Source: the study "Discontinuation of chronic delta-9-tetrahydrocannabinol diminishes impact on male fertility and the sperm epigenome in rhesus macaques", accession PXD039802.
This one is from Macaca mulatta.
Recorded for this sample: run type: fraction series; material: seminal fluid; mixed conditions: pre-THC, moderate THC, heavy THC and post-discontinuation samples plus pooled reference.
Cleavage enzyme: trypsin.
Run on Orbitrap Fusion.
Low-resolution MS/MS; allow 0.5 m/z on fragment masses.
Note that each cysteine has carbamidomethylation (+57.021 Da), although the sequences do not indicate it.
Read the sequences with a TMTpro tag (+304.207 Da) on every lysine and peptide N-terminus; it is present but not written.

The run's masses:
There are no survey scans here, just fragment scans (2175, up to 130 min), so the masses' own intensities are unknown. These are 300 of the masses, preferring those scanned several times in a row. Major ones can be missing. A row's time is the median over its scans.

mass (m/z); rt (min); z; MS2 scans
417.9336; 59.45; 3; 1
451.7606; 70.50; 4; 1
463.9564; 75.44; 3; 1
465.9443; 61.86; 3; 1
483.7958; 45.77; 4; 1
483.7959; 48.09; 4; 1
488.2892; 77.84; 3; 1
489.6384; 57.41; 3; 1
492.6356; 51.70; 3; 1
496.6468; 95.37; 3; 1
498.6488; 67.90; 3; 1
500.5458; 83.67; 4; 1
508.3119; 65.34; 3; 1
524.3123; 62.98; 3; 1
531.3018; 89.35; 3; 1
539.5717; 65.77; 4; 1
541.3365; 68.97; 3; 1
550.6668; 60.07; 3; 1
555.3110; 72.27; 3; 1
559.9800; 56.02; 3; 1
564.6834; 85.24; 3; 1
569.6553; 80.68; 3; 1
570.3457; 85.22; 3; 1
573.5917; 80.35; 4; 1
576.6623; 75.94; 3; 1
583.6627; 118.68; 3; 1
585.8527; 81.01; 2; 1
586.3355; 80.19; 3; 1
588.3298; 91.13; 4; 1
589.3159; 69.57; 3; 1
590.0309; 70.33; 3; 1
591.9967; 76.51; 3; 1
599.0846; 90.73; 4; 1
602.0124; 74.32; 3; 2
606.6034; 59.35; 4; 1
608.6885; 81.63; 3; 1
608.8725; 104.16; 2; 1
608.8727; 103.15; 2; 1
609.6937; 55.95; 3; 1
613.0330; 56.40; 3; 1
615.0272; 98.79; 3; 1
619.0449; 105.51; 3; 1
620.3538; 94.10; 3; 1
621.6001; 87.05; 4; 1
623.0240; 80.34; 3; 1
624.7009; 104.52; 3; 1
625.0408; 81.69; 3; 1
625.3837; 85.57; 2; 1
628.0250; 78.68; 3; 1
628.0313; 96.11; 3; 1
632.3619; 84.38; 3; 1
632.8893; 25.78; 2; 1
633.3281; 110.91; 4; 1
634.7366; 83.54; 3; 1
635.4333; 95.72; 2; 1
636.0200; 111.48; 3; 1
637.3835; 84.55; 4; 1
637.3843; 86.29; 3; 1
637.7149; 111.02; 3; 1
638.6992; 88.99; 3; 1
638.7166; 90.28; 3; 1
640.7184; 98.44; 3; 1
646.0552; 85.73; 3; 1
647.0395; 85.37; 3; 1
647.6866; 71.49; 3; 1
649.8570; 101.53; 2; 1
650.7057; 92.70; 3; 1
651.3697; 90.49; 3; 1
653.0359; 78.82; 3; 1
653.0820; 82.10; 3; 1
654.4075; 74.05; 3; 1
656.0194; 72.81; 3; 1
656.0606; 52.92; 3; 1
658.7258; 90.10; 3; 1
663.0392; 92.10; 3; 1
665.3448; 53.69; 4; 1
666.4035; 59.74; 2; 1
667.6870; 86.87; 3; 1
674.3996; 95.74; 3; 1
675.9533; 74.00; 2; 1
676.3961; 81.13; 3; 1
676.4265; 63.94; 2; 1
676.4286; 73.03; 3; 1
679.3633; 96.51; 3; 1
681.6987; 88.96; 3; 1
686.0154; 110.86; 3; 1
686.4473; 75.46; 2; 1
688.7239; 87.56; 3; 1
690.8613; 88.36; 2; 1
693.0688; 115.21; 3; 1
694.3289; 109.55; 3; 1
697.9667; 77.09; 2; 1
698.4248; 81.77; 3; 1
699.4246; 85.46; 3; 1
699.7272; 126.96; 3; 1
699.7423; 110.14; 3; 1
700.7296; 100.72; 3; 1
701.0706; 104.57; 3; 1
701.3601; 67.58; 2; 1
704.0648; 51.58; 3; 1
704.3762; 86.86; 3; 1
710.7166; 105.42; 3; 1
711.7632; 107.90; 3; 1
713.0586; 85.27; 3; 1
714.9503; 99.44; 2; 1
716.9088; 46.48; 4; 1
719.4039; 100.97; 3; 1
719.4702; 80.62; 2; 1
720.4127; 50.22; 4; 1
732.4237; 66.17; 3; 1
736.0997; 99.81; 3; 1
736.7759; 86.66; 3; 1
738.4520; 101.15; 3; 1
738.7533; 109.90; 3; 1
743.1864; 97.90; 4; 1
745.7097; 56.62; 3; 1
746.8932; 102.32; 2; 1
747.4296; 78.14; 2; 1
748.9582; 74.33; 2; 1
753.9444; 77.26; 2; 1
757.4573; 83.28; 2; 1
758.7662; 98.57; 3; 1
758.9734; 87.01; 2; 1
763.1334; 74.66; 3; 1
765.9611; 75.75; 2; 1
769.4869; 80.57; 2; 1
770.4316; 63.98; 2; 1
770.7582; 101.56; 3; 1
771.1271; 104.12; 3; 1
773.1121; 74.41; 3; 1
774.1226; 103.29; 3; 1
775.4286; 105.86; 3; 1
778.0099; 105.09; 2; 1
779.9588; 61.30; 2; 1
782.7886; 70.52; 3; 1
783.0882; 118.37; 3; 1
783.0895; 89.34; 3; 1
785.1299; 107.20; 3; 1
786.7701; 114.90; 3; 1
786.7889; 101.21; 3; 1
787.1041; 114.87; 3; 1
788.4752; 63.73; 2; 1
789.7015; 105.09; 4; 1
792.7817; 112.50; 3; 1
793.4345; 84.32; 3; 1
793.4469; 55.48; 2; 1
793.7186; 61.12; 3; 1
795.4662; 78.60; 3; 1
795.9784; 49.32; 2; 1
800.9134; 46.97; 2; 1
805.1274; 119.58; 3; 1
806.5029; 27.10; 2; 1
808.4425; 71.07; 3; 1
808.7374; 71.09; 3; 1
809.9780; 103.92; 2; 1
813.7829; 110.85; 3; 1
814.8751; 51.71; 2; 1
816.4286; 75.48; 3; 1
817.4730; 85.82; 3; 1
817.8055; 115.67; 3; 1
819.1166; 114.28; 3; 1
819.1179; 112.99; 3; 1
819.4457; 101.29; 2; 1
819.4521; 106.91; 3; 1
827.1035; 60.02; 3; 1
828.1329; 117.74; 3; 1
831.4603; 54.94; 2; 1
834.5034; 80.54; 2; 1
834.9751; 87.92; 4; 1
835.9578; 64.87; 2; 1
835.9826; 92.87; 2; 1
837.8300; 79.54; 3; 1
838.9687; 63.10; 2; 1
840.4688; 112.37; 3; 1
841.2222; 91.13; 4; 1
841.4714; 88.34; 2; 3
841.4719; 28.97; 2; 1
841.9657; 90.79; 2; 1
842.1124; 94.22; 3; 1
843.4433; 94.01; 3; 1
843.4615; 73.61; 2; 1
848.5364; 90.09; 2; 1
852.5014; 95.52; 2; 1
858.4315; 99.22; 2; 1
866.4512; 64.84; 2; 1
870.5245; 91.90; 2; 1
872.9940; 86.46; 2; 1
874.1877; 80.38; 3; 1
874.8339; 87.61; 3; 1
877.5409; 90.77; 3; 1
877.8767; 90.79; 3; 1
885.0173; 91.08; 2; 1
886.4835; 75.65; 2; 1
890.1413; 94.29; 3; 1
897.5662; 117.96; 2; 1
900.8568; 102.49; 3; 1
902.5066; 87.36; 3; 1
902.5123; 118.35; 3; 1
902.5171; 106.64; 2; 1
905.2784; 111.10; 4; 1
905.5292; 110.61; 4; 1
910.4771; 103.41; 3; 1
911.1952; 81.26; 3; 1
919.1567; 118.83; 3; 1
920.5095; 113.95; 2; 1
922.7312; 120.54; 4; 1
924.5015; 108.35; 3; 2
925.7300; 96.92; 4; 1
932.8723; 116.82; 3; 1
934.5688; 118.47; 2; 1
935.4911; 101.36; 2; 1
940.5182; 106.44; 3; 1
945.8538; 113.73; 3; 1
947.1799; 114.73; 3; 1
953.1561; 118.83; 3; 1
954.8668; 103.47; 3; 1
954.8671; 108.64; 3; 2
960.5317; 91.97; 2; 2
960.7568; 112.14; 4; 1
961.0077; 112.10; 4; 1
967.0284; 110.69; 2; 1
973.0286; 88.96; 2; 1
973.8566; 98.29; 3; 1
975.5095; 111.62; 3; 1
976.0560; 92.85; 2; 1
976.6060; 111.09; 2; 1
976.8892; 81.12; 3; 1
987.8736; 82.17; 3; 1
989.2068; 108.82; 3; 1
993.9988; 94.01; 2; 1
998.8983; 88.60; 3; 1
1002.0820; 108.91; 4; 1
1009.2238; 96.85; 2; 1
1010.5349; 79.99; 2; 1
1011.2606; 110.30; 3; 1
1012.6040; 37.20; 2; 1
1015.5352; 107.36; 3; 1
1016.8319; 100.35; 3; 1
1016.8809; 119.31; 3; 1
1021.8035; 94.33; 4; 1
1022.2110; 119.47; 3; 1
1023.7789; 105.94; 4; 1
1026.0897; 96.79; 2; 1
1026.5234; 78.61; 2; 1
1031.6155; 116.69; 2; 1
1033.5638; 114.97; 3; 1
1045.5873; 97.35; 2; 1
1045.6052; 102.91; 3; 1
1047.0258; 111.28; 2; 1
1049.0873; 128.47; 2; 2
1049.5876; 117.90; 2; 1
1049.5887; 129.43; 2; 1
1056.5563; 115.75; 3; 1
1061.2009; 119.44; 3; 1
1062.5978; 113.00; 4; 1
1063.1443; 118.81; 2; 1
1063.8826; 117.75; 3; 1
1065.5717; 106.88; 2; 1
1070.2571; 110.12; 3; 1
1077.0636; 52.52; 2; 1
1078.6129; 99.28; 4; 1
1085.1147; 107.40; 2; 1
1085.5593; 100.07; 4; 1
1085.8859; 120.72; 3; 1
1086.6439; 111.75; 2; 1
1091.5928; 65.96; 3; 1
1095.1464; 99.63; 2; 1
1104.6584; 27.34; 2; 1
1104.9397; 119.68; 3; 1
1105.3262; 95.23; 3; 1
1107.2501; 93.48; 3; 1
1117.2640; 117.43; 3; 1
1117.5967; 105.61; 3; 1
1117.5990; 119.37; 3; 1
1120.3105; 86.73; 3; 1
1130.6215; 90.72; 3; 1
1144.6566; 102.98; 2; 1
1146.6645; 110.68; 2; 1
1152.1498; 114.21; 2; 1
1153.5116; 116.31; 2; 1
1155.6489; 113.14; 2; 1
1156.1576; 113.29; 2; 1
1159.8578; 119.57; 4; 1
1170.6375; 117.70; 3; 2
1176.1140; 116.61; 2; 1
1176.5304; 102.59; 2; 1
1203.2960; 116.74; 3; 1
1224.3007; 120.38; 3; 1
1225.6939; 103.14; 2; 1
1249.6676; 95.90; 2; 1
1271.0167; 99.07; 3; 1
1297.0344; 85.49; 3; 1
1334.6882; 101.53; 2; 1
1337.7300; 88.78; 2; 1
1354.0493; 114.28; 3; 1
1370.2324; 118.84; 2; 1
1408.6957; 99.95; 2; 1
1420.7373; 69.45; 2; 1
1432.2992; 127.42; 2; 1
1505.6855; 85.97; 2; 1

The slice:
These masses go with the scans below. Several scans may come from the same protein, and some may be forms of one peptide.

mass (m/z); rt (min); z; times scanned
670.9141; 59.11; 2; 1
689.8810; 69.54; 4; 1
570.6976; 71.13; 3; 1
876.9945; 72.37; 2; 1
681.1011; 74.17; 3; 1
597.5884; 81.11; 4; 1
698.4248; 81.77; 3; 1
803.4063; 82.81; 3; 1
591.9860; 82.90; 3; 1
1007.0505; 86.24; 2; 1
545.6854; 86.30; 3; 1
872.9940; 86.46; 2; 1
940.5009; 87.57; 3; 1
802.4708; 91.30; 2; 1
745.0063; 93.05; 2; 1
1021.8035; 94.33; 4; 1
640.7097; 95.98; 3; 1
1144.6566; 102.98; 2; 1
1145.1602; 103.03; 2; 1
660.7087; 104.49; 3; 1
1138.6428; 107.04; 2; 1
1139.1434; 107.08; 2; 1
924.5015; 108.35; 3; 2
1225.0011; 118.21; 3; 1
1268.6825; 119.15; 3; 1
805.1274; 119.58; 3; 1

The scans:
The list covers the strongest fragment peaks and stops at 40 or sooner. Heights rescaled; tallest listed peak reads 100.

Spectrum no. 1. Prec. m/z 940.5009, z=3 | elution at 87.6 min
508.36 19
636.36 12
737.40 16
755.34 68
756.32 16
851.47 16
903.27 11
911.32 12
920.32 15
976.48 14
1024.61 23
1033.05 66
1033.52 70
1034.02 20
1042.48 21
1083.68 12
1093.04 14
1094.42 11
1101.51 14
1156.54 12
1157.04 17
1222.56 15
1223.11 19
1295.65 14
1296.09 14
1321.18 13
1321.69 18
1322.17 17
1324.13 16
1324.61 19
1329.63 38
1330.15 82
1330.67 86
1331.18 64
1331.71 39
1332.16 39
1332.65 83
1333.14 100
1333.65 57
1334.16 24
Peptide candidates:
* AYTDLSRPYSLFSYNTQGK: very strong
Protein: Pentraxin family member (APCS, F7H1V9)
What each peak is:
508.36 19 y2
636.36 12 y3
737.40 16 y4
755.34 68 b4
756.32 16 b4 isotope
851.47 16 y5
903.27 11 b13++
911.32 12 ?
920.32 15 ?
976.48 14 ?
1024.61 23 ?
1033.05 66 ?
1033.52 70 y15++
1034.02 20 ?
1042.48 21 b15++
1083.68 12 ?
1093.04 14 b16++
1094.42 11 ?
1101.51 14 y7
1156.54 12 ?
1157.04 17 b17++
1222.56 15 ?
1223.11 19 y18++
1295.65 14 ?
1296.09 14 ?
1321.18 13 ?
1321.69 18 ?
1322.17 17 ?
1324.13 16 ?
1324.61 19 ?
1329.63 38 ?
1330.15 82 ?
1330.67 86 ?
1331.18 64 ?
1331.71 39 ?
1332.16 39 ?
1332.65 83 ?
1333.14 100 ?
1333.65 57 ?
1334.16 24 ?

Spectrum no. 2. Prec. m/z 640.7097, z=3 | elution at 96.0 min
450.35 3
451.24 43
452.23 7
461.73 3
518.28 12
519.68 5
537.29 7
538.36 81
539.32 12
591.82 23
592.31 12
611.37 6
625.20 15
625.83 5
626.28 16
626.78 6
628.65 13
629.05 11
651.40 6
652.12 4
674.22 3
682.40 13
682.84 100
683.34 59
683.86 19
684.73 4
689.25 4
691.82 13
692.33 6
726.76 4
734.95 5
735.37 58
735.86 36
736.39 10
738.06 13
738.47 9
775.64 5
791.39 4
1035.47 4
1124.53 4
Peptide candidates:
* SPTFAGGLFSISK: very strong
Protein: Polypeptide N-acetylgalactosaminyltransferase (GALNT6, F7FDF4)
What each peak is:
450.35 3 ?
451.24 43 y1
452.23 7 y1 isotope
461.73 3 b7++
518.28 12 b8++
519.68 5 ?
537.29 7 ?
538.36 81 y2
539.32 12 y2 isotope
591.82 23 b9++
592.31 12 ?
611.37 6 ?
625.20 15 ?
625.83 5 ?
626.28 16 b10-H2O++
626.78 6 ?
628.65 13 ?
629.05 11 ?
651.40 6 y3
652.12 4 ?
674.22 3 ?
682.40 13 ?
682.84 100 b11-H2O++
683.34 59 ?
683.86 19 ?
684.73 4 ?
689.25 4 ?
691.82 13 b11++
692.33 6 ?
726.76 4 ?
734.95 5 ?
735.37 58 b12++
735.86 36 ?
736.39 10 ?
738.06 13 ?
738.47 9 y4
775.64 5 ?
791.39 4 ?
1035.47 4 b8
1124.53 4 ?

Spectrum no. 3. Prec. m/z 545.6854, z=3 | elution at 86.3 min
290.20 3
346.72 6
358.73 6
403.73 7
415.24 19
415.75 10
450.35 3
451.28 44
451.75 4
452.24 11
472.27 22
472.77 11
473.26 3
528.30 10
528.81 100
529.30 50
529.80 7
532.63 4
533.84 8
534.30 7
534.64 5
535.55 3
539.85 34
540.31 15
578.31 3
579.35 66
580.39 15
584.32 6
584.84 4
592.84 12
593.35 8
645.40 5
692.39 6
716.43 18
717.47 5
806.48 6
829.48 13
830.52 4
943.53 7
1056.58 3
Peptide candidates:
* GVLAAINLQK: very strong
Protein: Beta-galactosidase (GLB1L3, I0FGL5)
What each peak is:
290.20 3 y2++
346.72 6 y3++
358.73 6 b5++
403.73 7 y4++
415.24 19 b6++
415.75 10 ?
450.35 3 ?
451.28 44 y1
451.75 4 ?
452.24 11 ?
472.27 22 b7++
472.77 11 ?
473.26 3 ?
528.30 10 ?
528.81 100 b8++
529.30 50 ?
529.80 7 ?
532.63 4 ?
533.84 8 ?
534.30 7 ?
534.64 5 ?
535.55 3 ?
539.85 34 precursor-H2O+++
540.31 15 ?
578.31 3 ?
579.35 66 y2
580.39 15 y2 isotope
584.32 6 ?
584.84 4 ?
592.84 12 b9++
593.35 8 ?
645.40 5 b4
692.39 6 y3
716.43 18 b5
717.47 5 b5 isotope
806.48 6 y4
829.48 13 b6
830.52 4 b6 isotope
943.53 7 b7
1056.58 3 b8

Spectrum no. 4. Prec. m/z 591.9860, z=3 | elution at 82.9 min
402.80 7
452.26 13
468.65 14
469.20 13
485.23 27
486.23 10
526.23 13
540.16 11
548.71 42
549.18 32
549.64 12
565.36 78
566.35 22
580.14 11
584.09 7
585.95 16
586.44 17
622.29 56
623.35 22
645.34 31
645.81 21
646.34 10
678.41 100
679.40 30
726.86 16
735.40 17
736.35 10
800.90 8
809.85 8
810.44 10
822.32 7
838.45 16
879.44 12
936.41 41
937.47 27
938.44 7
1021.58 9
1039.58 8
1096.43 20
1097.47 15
Peptide candidates:
* FLICGGSIHYFR: very strong
Protein: Beta-galactosidase (GLB1L3, I0FGL5)
What each peak is:
402.80 7 y6-H2O++
452.26 13 b1
468.65 14 y8++
469.20 13 ?
485.23 27 y3
486.23 10 y3 isotope
526.23 13 ?
540.16 11 ?
548.71 42 y9++
549.18 32 ?
549.64 12 ?
565.36 78 b2
566.35 22 b2 isotope
580.14 11 ?
584.09 7 ?
585.95 16 precursor-H2O+++
586.44 17 ?
622.29 56 y4
623.35 22 y4 isotope
645.34 31 b9++
645.81 21 ?
646.34 10 ?
678.41 100 b3
679.40 30 b3 isotope
726.86 16 b10++
735.40 17 y5
736.35 10 y5 isotope
800.90 8 b11++
809.85 8 ?
810.44 10 a4
822.32 7 y6
838.45 16 b4
879.44 12 y7
936.41 41 y8
937.47 27 y8 isotope
938.44 7 ?
1021.58 9 ?
1039.58 8 b7
1096.43 20 y9
1097.47 15 y9 isotope

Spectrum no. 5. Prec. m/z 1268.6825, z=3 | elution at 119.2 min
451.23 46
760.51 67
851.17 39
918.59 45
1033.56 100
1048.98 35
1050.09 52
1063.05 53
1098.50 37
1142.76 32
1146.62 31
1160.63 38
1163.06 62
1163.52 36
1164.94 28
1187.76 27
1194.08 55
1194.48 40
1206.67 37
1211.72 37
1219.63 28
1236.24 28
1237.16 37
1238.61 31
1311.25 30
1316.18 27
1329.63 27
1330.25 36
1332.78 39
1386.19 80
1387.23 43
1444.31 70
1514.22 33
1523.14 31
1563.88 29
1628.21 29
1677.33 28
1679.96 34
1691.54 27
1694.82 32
Peptide candidates:
* LPAPVHICVSWESSSGIAEFWIN(+0.98)GTPLVK: strong
Protein: Pentraxin family member (APCS, F7H1V9)
What each peak is:
451.23 46 y1
760.51 67 y4
851.17 39 ?
918.59 45 y6
1033.56 100 y7
1048.98 35 ?
1050.09 52 ?
1063.05 53 b17++
1098.50 37 b18++
1142.76 32 ?
1146.62 31 y8
1160.63 38 ?
1163.06 62 b19++
1163.52 36 ?
1164.94 28 ?
1187.76 27 ?
1194.08 55 ?
1194.48 40 ?
1206.67 37 ?
1211.72 37 ?
1219.63 28 ?
1236.24 28 ?
1237.16 37 ?
1238.61 31 ?
1311.25 30 ?
1316.18 27 ?
1329.63 27 b21++
1330.25 36 ?
1332.78 39 y9
1386.19 80 b22++
1387.23 43 ?
1444.31 70 ?
1514.22 33 ?
1523.14 31 b25++
1563.88 29 ?
1628.21 29 b27++
1677.33 28 b28++
1679.96 34 y12
1691.54 27 ?
1694.82 32 ?

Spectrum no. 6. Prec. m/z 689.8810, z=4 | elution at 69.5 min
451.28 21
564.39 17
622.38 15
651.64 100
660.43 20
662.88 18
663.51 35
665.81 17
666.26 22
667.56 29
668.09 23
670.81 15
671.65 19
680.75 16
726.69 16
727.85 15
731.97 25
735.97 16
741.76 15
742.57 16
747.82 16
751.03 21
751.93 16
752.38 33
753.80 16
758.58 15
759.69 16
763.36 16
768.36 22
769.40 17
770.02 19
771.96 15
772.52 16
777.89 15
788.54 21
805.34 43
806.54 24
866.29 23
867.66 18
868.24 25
Peptide candidates:
* EQQDSPGDKDFLHSLK: strong
Protein: Serpin family F member 2 (SERPINF2, F7BTD3)
What each peak is:
451.28 21 y1
564.39 17 y2
622.38 15 ?
651.64 100 y3 or y12+++
660.43 20 ?
662.88 18 ?
663.51 35 ?
665.81 17 ?
666.26 22 ?
667.56 29 ?
668.09 23 ?
670.81 15 ?
671.65 19 ?
680.75 16 ?
726.69 16 ?
727.85 15 ?
731.97 25 ?
735.97 16 ?
741.76 15 ?
742.57 16 ?
747.82 16 ?
751.03 21 ?
751.93 16 ?
752.38 33 ?
753.80 16 ?
758.58 15 ?
759.69 16 ?
763.36 16 ?
768.36 22 ?
769.40 17 ?
770.02 19 ?
771.96 15 ?
772.52 16 ?
777.89 15 ?
788.54 21 y4
805.34 43 b4
806.54 24 ?
866.29 23 ?
867.66 18 ?
868.24 25 ?

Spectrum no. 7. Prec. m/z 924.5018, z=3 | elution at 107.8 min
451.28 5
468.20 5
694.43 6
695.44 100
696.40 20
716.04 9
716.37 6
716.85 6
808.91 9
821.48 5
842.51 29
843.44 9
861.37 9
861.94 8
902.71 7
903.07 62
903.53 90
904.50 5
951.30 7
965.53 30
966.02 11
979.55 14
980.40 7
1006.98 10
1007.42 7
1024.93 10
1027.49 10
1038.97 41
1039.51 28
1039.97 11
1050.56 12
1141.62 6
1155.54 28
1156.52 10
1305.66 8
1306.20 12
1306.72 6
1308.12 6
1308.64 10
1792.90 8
Peptide candidates:
* WFM(+15.99)LEQPEIQVAHFPFK: strong
Protein: Serpin family F member 2 (SERPINF2, F7BTD3)
What each peak is:
451.28 5 y1
468.20 5 ?
694.43 6 ?
695.44 100 y3
696.40 20 y3 isotope
716.04 9 ?
716.37 6 ?
716.85 6 ?
808.91 9 y11++
821.48 5 ?
842.51 29 y4
843.44 9 y4 isotope
861.37 9 b11++
861.94 8 ?
902.71 7 ?
903.07 62 ?
903.53 90 ?
904.50 5 ?
951.30 7 ?
965.53 30 b13++
966.02 11 ?
979.55 14 y5
980.40 7 y5 isotope
1006.98 10 ?
1007.42 7 ?
1024.93 10 ?
1027.49 10 b5
1038.97 41 b14++
1039.51 28 ?
1039.97 11 ?
1050.56 12 y6
1141.62 6 ?
1155.54 28 b6
1156.52 10 b6 isotope
1305.66 8 ?
1306.20 12 ?
1306.72 6 ?
1308.12 6 ?
1308.64 10 ?
1792.90 8 b12

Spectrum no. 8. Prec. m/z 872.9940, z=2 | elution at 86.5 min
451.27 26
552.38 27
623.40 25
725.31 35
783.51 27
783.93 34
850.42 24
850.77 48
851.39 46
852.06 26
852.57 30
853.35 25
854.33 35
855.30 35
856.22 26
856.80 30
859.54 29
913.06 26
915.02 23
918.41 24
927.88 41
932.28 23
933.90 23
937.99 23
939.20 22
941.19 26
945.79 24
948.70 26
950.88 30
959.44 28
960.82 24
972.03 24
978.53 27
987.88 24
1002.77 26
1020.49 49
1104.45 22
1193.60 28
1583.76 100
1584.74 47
Peptide candidates:
* GYSIFSYATK: very strong
Protein: Pentraxin family member (CRP, F7DHQ1)
What each peak is:
451.27 26 y1
552.38 27 y2
623.40 25 y3
725.31 35 b4
783.51 27 ?
783.93 34 ?
850.42 24 ?
850.77 48 ?
851.39 46 ?
852.06 26 ?
852.57 30 ?
853.35 25 ?
854.33 35 b5-H2O
855.30 35 ?
856.22 26 ?
856.80 30 ?
859.54 29 ?
913.06 26 ?
915.02 23 ?
918.41 24 ?
927.88 41 ?
932.28 23 ?
933.90 23 ?
937.99 23 ?
939.20 22 ?
941.19 26 ?
945.79 24 ?
948.70 26 ?
950.88 30 ?
959.44 28 b6
960.82 24 ?
972.03 24 ?
978.53 27 ?
987.88 24 ?
1002.77 26 ?
1020.49 49 y6
1104.45 22 b7-H2O
1193.60 28 b8
1583.76 100 ?
1584.74 47 ?

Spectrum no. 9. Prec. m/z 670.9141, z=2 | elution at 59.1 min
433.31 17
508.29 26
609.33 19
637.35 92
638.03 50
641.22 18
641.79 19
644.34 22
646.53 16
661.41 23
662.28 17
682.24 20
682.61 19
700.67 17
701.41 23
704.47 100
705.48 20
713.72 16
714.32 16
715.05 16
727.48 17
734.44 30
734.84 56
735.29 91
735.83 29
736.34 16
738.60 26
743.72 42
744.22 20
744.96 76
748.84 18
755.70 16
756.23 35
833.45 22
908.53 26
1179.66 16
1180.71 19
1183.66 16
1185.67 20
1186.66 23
Peptide candidates:
* QGFPVGK: strong
Protein: Glutathione hydrolase (LOC700936, A0A5F7ZVA7)
What each peak is:
433.31 17 b1
508.29 26 y2
609.33 19 a3
637.35 92 b3
638.03 50 ?
641.22 18 ?
641.79 19 ?
644.34 22 ?
646.53 16 ?
661.41 23 ?
662.28 17 ?
682.24 20 ?
682.61 19 ?
700.67 17 ?
701.41 23 ?
704.47 100 y4
705.48 20 y4 isotope
713.72 16 ?
714.32 16 ?
715.05 16 ?
727.48 17 ?
734.44 30 b4
734.84 56 ?
735.29 91 ?
735.83 29 ?
736.34 16 ?
738.60 26 ?
743.72 42 ?
744.22 20 ?
744.96 76 ?
748.84 18 ?
755.70 16 ?
756.23 35 ?
833.45 22 b5
908.53 26 y6
1179.66 16 ?
1180.71 19 ?
1183.66 16 ?
1185.67 20 ?
1186.66 23 ?

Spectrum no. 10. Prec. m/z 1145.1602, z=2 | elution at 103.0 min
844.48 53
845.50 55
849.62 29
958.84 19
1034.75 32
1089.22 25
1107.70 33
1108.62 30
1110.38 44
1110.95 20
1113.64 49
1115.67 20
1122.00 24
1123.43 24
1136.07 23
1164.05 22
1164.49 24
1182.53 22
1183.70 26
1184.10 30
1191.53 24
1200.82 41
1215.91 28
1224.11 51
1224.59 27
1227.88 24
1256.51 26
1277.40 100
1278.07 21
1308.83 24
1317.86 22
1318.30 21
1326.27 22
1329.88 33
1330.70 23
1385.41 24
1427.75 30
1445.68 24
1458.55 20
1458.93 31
Peptide candidates:
* TLQALEFHTVPFQLLAR via the M+1 peak: weak
Protein: Galectin-3-binding protein (LGALS3BP, A0A5F8ARF6), if the peptide is right
What each peak is:
844.48 53 y7
845.50 55 ?
849.62 29 ?
958.84 19 ?
1034.75 32 ?
1089.22 25 ?
1107.70 33 b7
1108.62 30 ?
1110.38 44 ?
1110.95 20 ?
1113.64 49 ?
1115.67 20 ?
1122.00 24 ?
1123.43 24 ?
1136.07 23 ?
1164.05 22 ?
1164.49 24 ?
1182.53 22 ?
1183.70 26 ?
1184.10 30 ?
1191.53 24 ?
1200.82 41 ?
1215.91 28 ?
1224.11 51 ?
1224.59 27 ?
1227.88 24 ?
1256.51 26 ?
1277.40 100 ?
1278.07 21 ?
1308.83 24 ?
1317.86 22 ?
1318.30 21 ?
1326.27 22 ?
1329.88 33 ?
1330.70 23 ?
1385.41 24 ?
1427.75 30 b10-NH3
1445.68 24 ?
1458.55 20 ?
1458.93 31 ?

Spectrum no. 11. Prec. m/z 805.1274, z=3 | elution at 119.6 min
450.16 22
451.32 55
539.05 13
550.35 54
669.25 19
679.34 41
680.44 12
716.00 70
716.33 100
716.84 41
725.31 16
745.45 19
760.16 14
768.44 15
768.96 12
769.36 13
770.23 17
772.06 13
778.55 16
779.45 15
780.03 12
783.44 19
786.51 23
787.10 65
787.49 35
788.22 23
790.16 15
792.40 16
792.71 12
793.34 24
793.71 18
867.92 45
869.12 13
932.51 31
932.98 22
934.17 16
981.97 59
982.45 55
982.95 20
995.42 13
Peptide candidates:
* VDIISWGCTITALEVK: strong
Protein: Aldose 1-epimerase (GALM, F7GQT3)
What each peak is:
450.16 22 ?
451.32 55 y1
539.05 13 ?
550.35 54 y2
669.25 19 ?
679.34 41 y3
680.44 12 y3 isotope
716.00 70 ?
716.33 100 b10-H2O++
716.84 41 ?
725.31 16 b10++
745.45 19 b4
760.16 14 ?
768.44 15 ?
768.96 12 ?
769.36 13 ?
770.23 17 ?
772.06 13 ?
778.55 16 ?
779.45 15 ?
780.03 12 ?
783.44 19 ?
786.51 23 ?
787.10 65 ?
787.49 35 ?
788.22 23 ?
790.16 15 ?
792.40 16 y4
792.71 12 ?
793.34 24 ?
793.71 18 ?
867.92 45 b13++
869.12 13 ?
932.51 31 b14++
932.98 22 ?
934.17 16 ?
981.97 59 b15++
982.45 55 ?
982.95 20 ?
995.42 13 ?

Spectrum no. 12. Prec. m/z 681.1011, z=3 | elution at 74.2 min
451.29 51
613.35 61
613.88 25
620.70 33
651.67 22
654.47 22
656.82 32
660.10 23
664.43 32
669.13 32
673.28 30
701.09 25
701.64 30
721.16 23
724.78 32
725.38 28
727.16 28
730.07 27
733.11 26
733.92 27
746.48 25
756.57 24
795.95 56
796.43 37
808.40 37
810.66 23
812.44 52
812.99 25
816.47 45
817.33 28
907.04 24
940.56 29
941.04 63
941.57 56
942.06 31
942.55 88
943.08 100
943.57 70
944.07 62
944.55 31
Peptide candidates:
* IIAVDINKDK: weak
* IIGIDLNKDK: very weak
What each peak is (best match):
451.29 51 y1
613.35 61 y5++
613.88 25 ?
620.70 33 ?
651.67 22 ?
654.47 22 ?
656.82 32 ?
660.10 23 ?
664.43 32 ?
669.13 32 ?
673.28 30 ?
701.09 25 ?
701.64 30 b4
721.16 23 ?
724.78 32 ?
725.38 28 ?
727.16 28 ?
730.07 27 ?
733.11 26 ?
733.92 27 ?
746.48 25 ?
756.57 24 ?
795.95 56 b9++
796.43 37 ?
808.40 37 ?
810.66 23 ?
812.44 52 y9++
812.99 25 ?
816.47 45 b5
817.33 28 b5 isotope
907.04 24 ?
940.56 29 ?
941.04 63 ?
941.57 56 ?
942.06 31 ?
942.55 88 ?
943.08 100 ?
943.57 70 ?
944.07 62 ?
944.55 31 ?

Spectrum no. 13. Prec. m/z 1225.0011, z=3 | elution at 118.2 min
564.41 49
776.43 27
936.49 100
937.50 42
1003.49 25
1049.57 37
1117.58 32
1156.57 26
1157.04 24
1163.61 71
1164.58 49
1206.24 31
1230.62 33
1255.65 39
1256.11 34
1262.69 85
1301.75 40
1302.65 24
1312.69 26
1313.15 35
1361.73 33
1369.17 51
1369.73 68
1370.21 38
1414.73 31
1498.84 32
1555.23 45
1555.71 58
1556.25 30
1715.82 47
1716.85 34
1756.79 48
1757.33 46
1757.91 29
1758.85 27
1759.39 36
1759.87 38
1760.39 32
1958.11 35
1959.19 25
Peptide candidates:
* TIQENLNLALNSASAIGCHVVNIGAEDLK: very strong
Protein: Lymphocyte cytosolic protein 1 (LCP1, F7HQU5)
What each peak is:
564.41 49 y2
776.43 27 b4
936.49 100 y6
937.50 42 y6 isotope
1003.49 25 b6
1049.57 37 y7
1117.58 32 b7
1156.57 26 b19++
1157.04 24 ?
1163.61 71 y8
1164.58 49 y8 isotope
1206.24 31 b20++
1230.62 33 b8
1255.65 39 b21++
1256.11 34 ?
1262.69 85 y9
1301.75 40 b9
1302.65 24 b9 isotope
1312.69 26 ?
1313.15 35 b22++
1361.73 33 y10
1369.17 51 ?
1369.73 68 b23++
1370.21 38 ?
1414.73 31 b10
1498.84 32 y11
1555.23 45 ?
1555.71 58 b27++
1556.25 30 ?
1715.82 47 y13
1716.85 34 y13 isotope
1756.79 48 ?
1757.33 46 ?
1757.91 29 ?
1758.85 27 ?
1759.39 36 ?
1759.87 38 ?
1760.39 32 ?
1958.11 35 b16
1959.19 25 b16 isotope

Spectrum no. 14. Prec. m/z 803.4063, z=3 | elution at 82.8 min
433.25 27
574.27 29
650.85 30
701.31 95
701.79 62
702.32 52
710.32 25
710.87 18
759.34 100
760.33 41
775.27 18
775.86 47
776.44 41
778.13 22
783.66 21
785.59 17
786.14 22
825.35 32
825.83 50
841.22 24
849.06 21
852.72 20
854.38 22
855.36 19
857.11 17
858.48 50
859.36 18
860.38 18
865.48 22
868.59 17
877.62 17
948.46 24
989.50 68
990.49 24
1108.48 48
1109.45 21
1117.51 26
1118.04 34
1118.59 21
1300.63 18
Peptide candidates:
* QPLSSMCPTIMVGQDGQVR: strong
Protein: Glutathione hydrolase (LOC700936, A0A5F7ZVA7)
What each peak is:
433.25 27 b1
574.27 29 y5
650.85 30 y12++
701.31 95 b10-H2O++
701.79 62 ?
702.32 52 y6
710.32 25 b10++
710.87 18 ?
759.34 100 y7
760.33 41 y7 isotope
775.27 18 ?
775.86 47 b11++
776.44 41 ?
778.13 22 ?
783.66 21 ?
785.59 17 ?
786.14 22 ?
825.35 32 ?
825.83 50 b12++
841.22 24 ?
849.06 21 ?
852.72 20 ?
854.38 22 b13++
855.36 19 ?
857.11 17 ?
858.48 50 y8
859.36 18 y8 isotope
860.38 18 ?
865.48 22 ?
868.59 17 ?
877.62 17 ?
948.46 24 b6
989.50 68 y9
990.49 24 y9 isotope
1108.48 48 b7
1109.45 21 b7 isotope
1117.51 26 ?
1118.04 34 b18++
1118.59 21 ?
1300.63 18 y12

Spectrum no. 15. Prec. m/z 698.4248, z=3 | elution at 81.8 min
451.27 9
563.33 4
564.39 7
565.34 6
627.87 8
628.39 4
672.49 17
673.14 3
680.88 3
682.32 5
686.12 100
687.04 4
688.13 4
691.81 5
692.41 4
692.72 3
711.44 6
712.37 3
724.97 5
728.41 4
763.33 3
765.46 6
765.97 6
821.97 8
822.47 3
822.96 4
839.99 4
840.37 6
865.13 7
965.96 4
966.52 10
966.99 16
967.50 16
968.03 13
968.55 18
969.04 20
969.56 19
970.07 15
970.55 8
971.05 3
Peptide candidates:
* GKSPFEQFLK: very strong
Protein: FAM3 metabolism regulating signaling molecule D (FAM3D, A0A5F7ZB60)
What each peak is:
451.27 9 y1
563.33 4 b5++
564.39 7 y2
565.34 6 ?
627.87 8 b6++
628.39 4 ?
672.49 17 ?
673.14 3 ?
680.88 3 ?
682.32 5 ?
686.12 100 ?
687.04 4 ?
688.13 4 ?
691.81 5 ?
692.41 4 ?
692.72 3 ?
711.44 6 y3
712.37 3 y3 isotope
724.97 5 ?
728.41 4 ?
763.33 3 ?
765.46 6 b8++
765.97 6 ?
821.97 8 b9++
822.47 3 ?
822.96 4 ?
839.99 4 ?
840.37 6 ?
865.13 7 ?
965.96 4 ?
966.52 10 ?
966.99 16 ?
967.50 16 ?
968.03 13 ?
968.55 18 y5
969.04 20 ?
969.56 19 ?
970.07 15 ?
970.55 8 ?
971.05 3 ?

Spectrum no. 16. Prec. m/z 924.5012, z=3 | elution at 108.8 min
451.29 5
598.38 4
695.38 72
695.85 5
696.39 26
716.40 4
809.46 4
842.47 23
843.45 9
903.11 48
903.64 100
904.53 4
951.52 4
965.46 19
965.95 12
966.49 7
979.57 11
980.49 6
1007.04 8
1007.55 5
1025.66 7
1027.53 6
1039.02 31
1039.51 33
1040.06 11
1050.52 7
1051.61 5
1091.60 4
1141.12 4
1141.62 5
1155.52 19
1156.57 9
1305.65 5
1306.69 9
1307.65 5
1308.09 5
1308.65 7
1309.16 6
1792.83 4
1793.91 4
Same precursor as scan 7. The peaks in common include that scan's b6, b12, b13++, y1, y3, y4, y5 and y6.
Peptide candidates:
* WFM(+15.99)LEQPEIQVAHFPFK: very strong
Protein: Serpin family F member 2 (SERPINF2, F7BTD3)
What each peak is:
451.29 5 y1
598.38 4 y2
695.38 72 y3
695.85 5 y9++
696.39 26 ?
716.40 4 ?
809.46 4 y11++
842.47 23 y4
843.45 9 y4 isotope
903.11 48 ?
903.64 100 ?
904.53 4 ?
951.52 4 ?
965.46 19 b13++
965.95 12 ?
966.49 7 ?
979.57 11 y5
980.49 6 y5 isotope
1007.04 8 ?
1007.55 5 ?
1025.66 7 ?
1027.53 6 b5
1039.02 31 ?
1039.51 33 b14++
1040.06 11 ?
1050.52 7 y6
1051.61 5 y6 isotope
1091.60 4 ?
1141.12 4 y16++
1141.62 5 ?
1155.52 19 b6
1156.57 9 b6 isotope
1305.65 5 ?
1306.69 9 ?
1307.65 5 ?
1308.09 5 ?
1308.65 7 ?
1309.16 6 ?
1792.83 4 b12
1793.91 4 b12 isotope

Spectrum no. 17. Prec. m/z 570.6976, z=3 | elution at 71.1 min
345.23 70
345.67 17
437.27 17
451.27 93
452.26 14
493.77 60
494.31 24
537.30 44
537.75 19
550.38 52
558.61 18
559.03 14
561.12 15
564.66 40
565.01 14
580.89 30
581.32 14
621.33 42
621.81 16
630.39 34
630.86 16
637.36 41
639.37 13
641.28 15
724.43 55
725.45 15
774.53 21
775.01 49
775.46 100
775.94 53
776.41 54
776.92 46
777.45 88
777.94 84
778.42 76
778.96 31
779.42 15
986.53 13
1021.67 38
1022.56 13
Peptide candidates:
* RIDIALSSVK: very strong
Protein: Galectin-3-binding protein (LGALS3BP, A0A5F8ARF6)
What each peak is:
345.23 70 b3++
345.67 17 ?
437.27 17 b5++
451.27 93 y1
452.26 14 y1 isotope
493.77 60 b6++
494.31 24 ?
537.30 44 b7++
537.75 19 ?
550.38 52 y2
558.61 18 ?
559.03 14 ?
561.12 15 ?
564.66 40 precursor-H2O+++
565.01 14 ?
580.89 30 b8++
581.32 14 ?
621.33 42 ?
621.81 16 b9-NH3++ or b9-H2O++
630.39 34 b9++
630.86 16 ?
637.36 41 y3
639.37 13 ?
641.28 15 ?
724.43 55 y4
725.45 15 y4 isotope
774.53 21 a4
775.01 49 ?
775.46 100 ?
775.94 53 ?
776.41 54 ?
776.92 46 ?
777.45 88 ?
777.94 84 ?
778.42 76 ?
778.96 31 ?
779.42 15 ?
986.53 13 b6
1021.67 38 y7
1022.56 13 y7 isotope

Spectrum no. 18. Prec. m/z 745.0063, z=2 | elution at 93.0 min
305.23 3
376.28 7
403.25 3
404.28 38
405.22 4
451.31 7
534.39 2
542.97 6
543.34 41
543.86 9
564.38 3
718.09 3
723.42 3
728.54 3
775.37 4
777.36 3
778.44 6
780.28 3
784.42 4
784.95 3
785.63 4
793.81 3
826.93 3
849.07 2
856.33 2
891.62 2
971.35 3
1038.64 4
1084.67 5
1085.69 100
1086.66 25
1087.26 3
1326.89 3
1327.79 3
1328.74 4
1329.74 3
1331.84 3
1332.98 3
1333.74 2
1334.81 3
Peptide candidates:
* VPPLTLLK: very strong
Protein: Serpin family F member 2 (SERPINF2, F7BTD3)
What each peak is:
305.23 3 ?
376.28 7 a1
403.25 3 ?
404.28 38 b1
405.22 4 b1 isotope
451.31 7 y1
534.39 2 ?
542.97 6 ?
543.34 41 y7++
543.86 9 ?
564.38 3 y2
718.09 3 ?
723.42 3 ?
728.54 3 ?
775.37 4 ?
777.36 3 ?
778.44 6 y4
780.28 3 ?
784.42 4 ?
784.95 3 ?
785.63 4 ?
793.81 3 ?
826.93 3 ?
849.07 2 ?
856.33 2 ?
891.62 2 y5
971.35 3 ?
1038.64 4 b7
1084.67 5 ?
1085.69 100 y7
1086.66 25 y7 isotope
1087.26 3 ?
1326.89 3 ?
1327.79 3 ?
1328.74 4 ?
1329.74 3 ?
1331.84 3 ?
1332.98 3 ?
1333.74 2 ?
1334.81 3 ?

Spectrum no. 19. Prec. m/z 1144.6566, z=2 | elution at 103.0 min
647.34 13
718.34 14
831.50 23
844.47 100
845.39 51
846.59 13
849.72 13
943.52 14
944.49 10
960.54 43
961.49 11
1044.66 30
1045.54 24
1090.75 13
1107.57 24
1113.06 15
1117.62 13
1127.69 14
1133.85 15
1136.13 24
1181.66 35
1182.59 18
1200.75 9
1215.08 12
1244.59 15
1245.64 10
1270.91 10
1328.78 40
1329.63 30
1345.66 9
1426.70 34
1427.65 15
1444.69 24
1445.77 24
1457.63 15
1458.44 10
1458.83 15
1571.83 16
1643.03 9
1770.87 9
Peptide candidates:
* TLQALEFHTVPFQLLAR: very strong
Protein: Galectin-3-binding protein (LGALS3BP, A0A5F8ARF6)
What each peak is:
647.34 13 b3
718.34 14 b4
831.50 23 b5
844.47 100 y7
845.39 51 y7 isotope
846.59 13 ?
849.72 13 ?
943.52 14 y8 or b6-NH3
944.49 10 ?
960.54 43 b6
961.49 11 b6 isotope
1044.66 30 y9
1045.54 24 y9 isotope
1090.75 13 ?
1107.57 24 b7
1113.06 15 ?
1117.62 13 ?
1127.69 14 ?
1133.85 15 ?
1136.13 24 ?
1181.66 35 y10
1182.59 18 y10 isotope
1200.75 9 ?
1215.08 12 ?
1244.59 15 b8
1245.64 10 b8 isotope
1270.91 10 ?
1328.78 40 y11
1329.63 30 y11 isotope
1345.66 9 b9
1426.70 34 b10-H2O
1427.65 15 b10-H2O isotope
1444.69 24 b10
1445.77 24 b10 isotope
1457.63 15 y12
1458.44 10 y12 isotope
1458.83 15 ?
1571.83 16 ?
1643.03 9 ?
1770.87 9 ?

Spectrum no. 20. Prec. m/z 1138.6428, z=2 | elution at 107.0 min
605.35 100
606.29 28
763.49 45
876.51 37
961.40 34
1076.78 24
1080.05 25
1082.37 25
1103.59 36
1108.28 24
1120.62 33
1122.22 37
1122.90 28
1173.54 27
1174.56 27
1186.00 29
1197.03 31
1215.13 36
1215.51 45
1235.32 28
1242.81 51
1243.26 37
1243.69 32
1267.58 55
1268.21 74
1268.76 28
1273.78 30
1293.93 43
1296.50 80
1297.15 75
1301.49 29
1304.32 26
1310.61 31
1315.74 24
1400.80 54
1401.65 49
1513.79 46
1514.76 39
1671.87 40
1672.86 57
Peptide candidates:
* YSSFGDLVQVLGTPGK: strong
Protein: NHL repeat-containing protein 3 (NHLRC3, A0A5F8AJ24)
What each peak is:
605.35 100 y3
606.29 28 y3 isotope
763.49 45 y5
876.51 37 y6
961.40 34 b6
1076.78 24 ?
1080.05 25 ?
1082.37 25 ?
1103.59 36 y8
1108.28 24 ?
1120.62 33 ?
1122.22 37 ?
1122.90 28 ?
1173.54 27 b8
1174.56 27 ?
1186.00 29 ?
1197.03 31 ?
1215.13 36 ?
1215.51 45 ?
1235.32 28 ?
1242.81 51 ?
1243.26 37 ?
1243.69 32 ?
1267.58 55 ?
1268.21 74 ?
1268.76 28 ?
1273.78 30 ?
1293.93 43 ?
1296.50 80 ?
1297.15 75 ?
1301.49 29 b9
1304.32 26 ?
1310.61 31 ?
1315.74 24 y10
1400.80 54 b10
1401.65 49 b10 isotope
1513.79 46 b11
1514.76 39 b11 isotope
1671.87 40 b13
1672.86 57 ?

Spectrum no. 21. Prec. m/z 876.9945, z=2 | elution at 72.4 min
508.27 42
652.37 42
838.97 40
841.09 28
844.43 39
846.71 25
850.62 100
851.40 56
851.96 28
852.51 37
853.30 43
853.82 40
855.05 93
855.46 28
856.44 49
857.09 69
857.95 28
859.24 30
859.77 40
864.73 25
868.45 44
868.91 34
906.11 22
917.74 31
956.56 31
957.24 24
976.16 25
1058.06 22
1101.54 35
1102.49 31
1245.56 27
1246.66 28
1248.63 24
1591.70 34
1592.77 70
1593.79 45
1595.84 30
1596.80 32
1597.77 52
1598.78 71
Compared with scan 1, this peptide measures about 1066.51 Da lighter. Shared peaks include that scan's y2, y5 and y7.
Peptide candidates:
* SLFSYNTQGK: weak
Protein: Pentraxin family member (APCS, F7H1V9), if the peptide is right
What each peak is:
508.27 42 y2
652.37 42 b3
838.97 40 ?
841.09 28 ?
844.43 39 ?
846.71 25 ?
850.62 100 ?
851.40 56 y5
851.96 28 ?
852.51 37 ?
853.30 43 ?
853.82 40 ?
855.05 93 ?
855.46 28 ?
856.44 49 ?
857.09 69 ?
857.95 28 ?
859.24 30 ?
859.77 40 ?
864.73 25 ?
868.45 44 ?
868.91 34 ?
906.11 22 ?
917.74 31 ?
956.56 31 ?
957.24 24 ?
976.16 25 ?
1058.06 22 ?
1101.54 35 y7
1102.49 31 ?
1245.56 27 b8
1246.66 28 ?
1248.63 24 y8
1591.70 34 ?
1592.77 70 ?
1593.79 45 ?
1595.84 30 ?
1596.80 32 ?
1597.77 52 ?
1598.78 71 ?

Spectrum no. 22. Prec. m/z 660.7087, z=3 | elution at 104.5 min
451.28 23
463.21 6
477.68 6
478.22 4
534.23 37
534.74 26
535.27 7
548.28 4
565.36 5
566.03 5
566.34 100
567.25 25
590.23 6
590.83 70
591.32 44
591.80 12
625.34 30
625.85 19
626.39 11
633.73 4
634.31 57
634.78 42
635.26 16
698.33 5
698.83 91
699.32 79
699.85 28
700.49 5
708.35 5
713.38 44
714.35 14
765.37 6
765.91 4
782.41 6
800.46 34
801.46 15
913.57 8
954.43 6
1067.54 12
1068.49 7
Peptide candidates:
* TWYAAGILSFDK: very strong
Protein: Peptidase S1 domain-containing protein (EGK_12957, G7NQN4)
What each peak is:
451.28 23 y1
463.21 6 ?
477.68 6 b6++
478.22 4 ?
534.23 37 b7++
534.74 26 ?
535.27 7 ?
548.28 4 y2-H2O
565.36 5 ?
566.03 5 ?
566.34 100 y2
567.25 25 y2 isotope
590.23 6 ?
590.83 70 b8++
591.32 44 ?
591.80 12 ?
625.34 30 b9-H2O++
625.85 19 ?
626.39 11 ?
633.73 4 ?
634.31 57 b9++
634.78 42 ?
635.26 16 ?
698.33 5 ?
698.83 91 b10-H2O++
699.32 79 ?
699.85 28 ?
700.49 5 ?
708.35 5 ?
713.38 44 y3
714.35 14 y3 isotope
765.37 6 b11++
765.91 4 ?
782.41 6 y4-H2O
800.46 34 y4
801.46 15 y4 isotope
913.57 8 y5
954.43 6 b6
1067.54 12 b7
1068.49 7 b7 isotope

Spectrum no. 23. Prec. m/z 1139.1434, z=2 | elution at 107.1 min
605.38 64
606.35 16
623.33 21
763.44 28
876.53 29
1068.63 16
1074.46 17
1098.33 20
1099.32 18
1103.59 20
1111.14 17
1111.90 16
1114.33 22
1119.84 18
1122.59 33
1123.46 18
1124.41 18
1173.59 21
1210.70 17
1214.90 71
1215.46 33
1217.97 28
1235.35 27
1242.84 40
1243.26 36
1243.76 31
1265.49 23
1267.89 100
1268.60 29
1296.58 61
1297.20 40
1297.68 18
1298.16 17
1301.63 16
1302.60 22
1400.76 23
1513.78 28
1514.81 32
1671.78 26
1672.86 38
Peptide candidates:
* YSSFGDLVQVLGTPGK via the M+1 peak: strong
Protein: NHL repeat-containing protein 3 (NHLRC3, A0A5F8AJ24)
What each peak is:
605.38 64 y3
606.35 16 y3 isotope
623.33 21 ?
763.44 28 y5
876.53 29 y6
1068.63 16 ?
1074.46 17 b7
1098.33 20 ?
1099.32 18 ?
1103.59 20 y8
1111.14 17 ?
1111.90 16 ?
1114.33 22 ?
1119.84 18 ?
1122.59 33 ?
1123.46 18 ?
1124.41 18 ?
1173.59 21 b8
1210.70 17 ?
1214.90 71 ?
1215.46 33 ?
1217.97 28 ?
1235.35 27 ?
1242.84 40 ?
1243.26 36 ?
1243.76 31 ?
1265.49 23 ?
1267.89 100 ?
1268.60 29 ?
1296.58 61 ?
1297.20 40 ?
1297.68 18 ?
1298.16 17 ?
1301.63 16 b9
1302.60 22 ?
1400.76 23 b10
1513.78 28 b11
1514.81 32 b11 isotope
1671.78 26 b13
1672.86 38 ?

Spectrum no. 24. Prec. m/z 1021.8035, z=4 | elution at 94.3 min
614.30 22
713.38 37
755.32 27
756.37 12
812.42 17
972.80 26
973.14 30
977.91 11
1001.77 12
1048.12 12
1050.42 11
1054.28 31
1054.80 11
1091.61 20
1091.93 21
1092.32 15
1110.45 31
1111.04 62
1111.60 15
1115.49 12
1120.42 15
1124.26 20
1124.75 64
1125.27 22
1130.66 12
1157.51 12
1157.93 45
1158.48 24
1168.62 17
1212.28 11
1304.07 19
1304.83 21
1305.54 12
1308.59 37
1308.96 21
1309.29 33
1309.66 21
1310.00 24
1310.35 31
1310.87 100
Peptide candidates:
* AYTDLSRPYSLFSYNTQGKDNELVVYK: strong
Protein: Pentraxin family member (APCS, F7H1V9)
What each peak is:
614.30 22 y2
713.38 37 y3
755.32 27 b4
756.37 12 b4 isotope
812.42 17 y4
972.80 26 ?
973.14 30 b20+++
977.91 11 ?
1001.77 12 y12++
1048.12 12 ?
1050.42 11 ?
1054.28 31 ?
1054.80 11 ?
1091.61 20 ?
1091.93 21 ?
1092.32 15 ?
1110.45 31 ?
1111.04 62 ?
1111.60 15 ?
1115.49 12 ?
1120.42 15 ?
1124.26 20 ?
1124.75 64 b24+++
1125.27 22 ?
1130.66 12 ?
1157.51 12 ?
1157.93 45 b25+++
1158.48 24 ?
1168.62 17 y7
1212.28 11 ?
1304.07 19 ?
1304.83 21 y17-H2O++
1305.54 12 ?
1308.59 37 ?
1308.96 21 ?
1309.29 33 ?
1309.66 21 ?
1310.00 24 ?
1310.35 31 ?
1310.87 100 ?

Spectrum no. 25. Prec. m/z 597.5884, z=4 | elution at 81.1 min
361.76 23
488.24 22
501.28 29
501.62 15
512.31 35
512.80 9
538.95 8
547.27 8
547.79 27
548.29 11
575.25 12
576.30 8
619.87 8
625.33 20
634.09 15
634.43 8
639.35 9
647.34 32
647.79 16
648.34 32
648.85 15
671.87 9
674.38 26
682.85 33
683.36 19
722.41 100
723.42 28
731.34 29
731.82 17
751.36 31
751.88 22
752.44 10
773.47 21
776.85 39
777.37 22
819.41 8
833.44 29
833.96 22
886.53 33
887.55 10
Peptide candidates:
* LQQVLHAGSGPCLPHLLSR: very strong
Protein: Serpin family F member 2 (SERPINF2, F7BTD3)
What each peak is:
361.76 23 y6++
488.24 22 y4
501.28 29 ?
501.62 15 ?
512.31 35 b6++
512.80 9 ?
538.95 8 ?
547.27 8 y9++
547.79 27 b7++
548.29 11 ?
575.25 12 y10++
576.30 8 ?
619.87 8 b9++
625.33 20 y5
634.09 15 ?
634.43 8 ?
639.35 9 ?
647.34 32 y12++
647.79 16 ?
648.34 32 b10++
648.85 15 ?
671.87 9 ?
674.38 26 b3
682.85 33 y13++
683.36 19 ?
722.41 100 y6
723.42 28 y6 isotope
731.34 29 ?
731.82 17 ?
751.36 31 y14++
751.88 22 ?
752.44 10 ?
773.47 21 b4
776.85 39 b12++
777.37 22 ?
819.41 8 ?
833.44 29 b13++
833.96 22 ?
886.53 33 b5
887.55 10 b5 isotope

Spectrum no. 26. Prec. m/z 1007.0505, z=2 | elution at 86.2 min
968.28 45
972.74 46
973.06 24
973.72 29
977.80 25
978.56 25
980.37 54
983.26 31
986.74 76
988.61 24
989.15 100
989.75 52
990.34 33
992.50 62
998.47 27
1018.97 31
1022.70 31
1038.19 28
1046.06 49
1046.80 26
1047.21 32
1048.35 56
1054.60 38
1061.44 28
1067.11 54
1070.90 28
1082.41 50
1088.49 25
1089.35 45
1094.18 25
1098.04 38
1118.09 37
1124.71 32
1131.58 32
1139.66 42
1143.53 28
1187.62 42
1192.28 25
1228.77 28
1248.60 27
Peptide candidates:
* PYSLFSYNTQGK: weak
Protein: Pentraxin family member (APCS, F7H1V9), if the peptide is right
What each peak is:
968.28 45 ?
972.74 46 ?
973.06 24 ?
973.72 29 ?
977.80 25 ?
978.56 25 ?
980.37 54 ?
983.26 31 ?
986.74 76 ?
988.61 24 ?
989.15 100 ?
989.75 52 ?
990.34 33 ?
992.50 62 ?
998.47 27 ?
1018.97 31 ?
1022.70 31 ?
1038.19 28 ?
1046.06 49 ?
1046.80 26 ?
1047.21 32 ?
1048.35 56 ?
1054.60 38 ?
1061.44 28 ?
1067.11 54 ?
1070.90 28 ?
1082.41 50 ?
1088.49 25 ?
1089.35 45 ?
1094.18 25 ?
1098.04 38 ?
1118.09 37 ?
1124.71 32 ?
1131.58 32 ?
1139.66 42 ?
1143.53 28 ?
1187.62 42 ?
1192.28 25 ?
1228.77 28 ?
1248.60 27 y8

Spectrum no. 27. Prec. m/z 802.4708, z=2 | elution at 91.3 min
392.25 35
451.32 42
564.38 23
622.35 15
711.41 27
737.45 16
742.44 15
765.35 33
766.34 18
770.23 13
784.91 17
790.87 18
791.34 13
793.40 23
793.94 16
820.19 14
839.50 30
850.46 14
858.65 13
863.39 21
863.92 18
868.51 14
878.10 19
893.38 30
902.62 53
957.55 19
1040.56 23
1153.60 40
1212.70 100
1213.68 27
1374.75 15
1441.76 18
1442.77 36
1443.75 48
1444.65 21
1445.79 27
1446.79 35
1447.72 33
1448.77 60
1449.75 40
Against scan 15, this peptide measures about 489.33 Da lighter. Shared peaks include that scan's y1, y2 and y3.
Peptide candidates:
* SPFEQFLK: very strong
Protein: FAM3 metabolism regulating signaling molecule D (FAM3D, A0A5F7ZB60)
What each peak is:
392.25 35 b1
451.32 42 y1
564.38 23 y2
622.35 15 ?
711.41 27 y3
737.45 16 ?
742.44 15 ?
765.35 33 b4
766.34 18 b4 isotope
770.23 13 ?
784.91 17 ?
790.87 18 ?
791.34 13 ?
793.40 23 precursor-H2O++
793.94 16 ?
820.19 14 ?
839.50 30 y4
850.46 14 ?
858.65 13 ?
863.39 21 ?
863.92 18 ?
868.51 14 ?
878.10 19 ?
893.38 30 b5
902.62 53 ?
957.55 19 ?
1040.56 23 b6
1153.60 40 b7
1212.70 100 y7
1213.68 27 y7 isotope
1374.75 15 ?
1441.76 18 ?
1442.77 36 ?
1443.75 48 ?
1444.65 21 ?
1445.79 27 ?
1446.79 35 ?
1447.72 33 ?
1448.77 60 ?
1449.75 40 ?

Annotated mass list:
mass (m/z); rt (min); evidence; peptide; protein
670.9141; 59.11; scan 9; QGFPVGK; Glutathione hydrolase (A0A5F7ZVA7)
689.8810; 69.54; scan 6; EQQDSPGDKDFLHSLK; SERPINF2
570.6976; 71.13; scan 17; RIDIALSSVK; LGALS3BP
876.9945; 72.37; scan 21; SLFSYNTQGK (uncertain); APCS, if the peptide is right
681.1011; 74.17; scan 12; IIAVDINKDK (only a guess); -
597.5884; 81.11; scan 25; LQQVLHAGSGPCLPHLLSR; SERPINF2
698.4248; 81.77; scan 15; GKSPFEQFLK; FAM3D
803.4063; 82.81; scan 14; QPLSSMCPTIMVGQDGQVR; Glutathione hydrolase (A0A5F7ZVA7)
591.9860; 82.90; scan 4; FLICGGSIHYFR; GLB1L3
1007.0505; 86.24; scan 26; PYSLFSYNTQGK (uncertain); APCS, if the peptide is right
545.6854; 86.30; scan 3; GVLAAINLQK; GLB1L3
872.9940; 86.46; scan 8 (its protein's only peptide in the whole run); GYSIFSYATK; CRP (rests on one peptide)
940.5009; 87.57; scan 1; AYTDLSRPYSLFSYNTQGK; APCS
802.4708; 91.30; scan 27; SPFEQFLK; FAM3D
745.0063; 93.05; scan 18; VPPLTLLK; SERPINF2
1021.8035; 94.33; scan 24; AYTDLSRPYSLFSYNTQGKDNELVVYK; APCS
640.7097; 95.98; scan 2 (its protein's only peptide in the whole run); SPTFAGGLFSISK; GALNT6 (rests on one peptide)
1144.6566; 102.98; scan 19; TLQALEFHTVPFQLLAR; LGALS3BP
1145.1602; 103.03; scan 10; TLQALEFHTVPFQLLAR via the M+1 peak (uncertain); LGALS3BP, if the peptide is right
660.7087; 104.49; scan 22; TWYAAGILSFDK; Peptidase S1 domain-containing protein (G7NQN4)
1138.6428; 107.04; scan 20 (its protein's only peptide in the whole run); YSSFGDLVQVLGTPGK; NHLRC3 (rests on one peptide)
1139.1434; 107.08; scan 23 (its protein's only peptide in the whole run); YSSFGDLVQVLGTPGK via the M+1 peak; NHLRC3 (rests on one peptide)
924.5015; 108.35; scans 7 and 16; WFM(+15.99)LEQPEIQVAHFPFK; SERPINF2
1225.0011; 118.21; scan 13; TIQENLNLALNSASAIGCHVVNIGAEDLK; LCP1
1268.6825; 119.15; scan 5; LPAPVHICVSWESSSGIAEFWIN(+0.98)GTPLVK; APCS
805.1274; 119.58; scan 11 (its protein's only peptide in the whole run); VDIISWGCTITALEVK; GALM (rests on one peptide)

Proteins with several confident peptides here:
- Scans 1, 5 and 24: 3 peptides of Pentraxin family member (APCS, F7H1V9). These scans cover residues 58-84 and 107-135 of its 223 residues. Scans 21 and 26 may belong here too.
- Scans 3 and 4: 2 peptides of Beta-galactosidase (GLB1L3, I0FGL5). These scans cover residues 87-98 and 270-279 of its 653 residues.
- Scans 6, 7, 16, 18 and 25: 4 peptides of Serpin family F member 2 (SERPINF2, F7BTD3). These scans cover residues 147-154, 235-253, 380-396 and 549-564 of its 594 residues.
- Scans 9 and 14: 2 peptides of Glutathione hydrolase (LOC700936, A0A5F7ZVA7). These scans cover residues 161-167 and 443-461 of its 564 residues.
- Scans 15 and 27: 2 peptides of FAM3 metabolism regulating signaling molecule D (FAM3D, A0A5F7ZB60). These scans cover residues 193-202 of its 228 residues.
- Scans 17 and 19: 2 peptides of Galectin-3-binding protein (LGALS3BP, A0A5F8ARF6). These scans cover residues 243-252 and 404-420 of its 611 residues. Scan 10 may belong here too.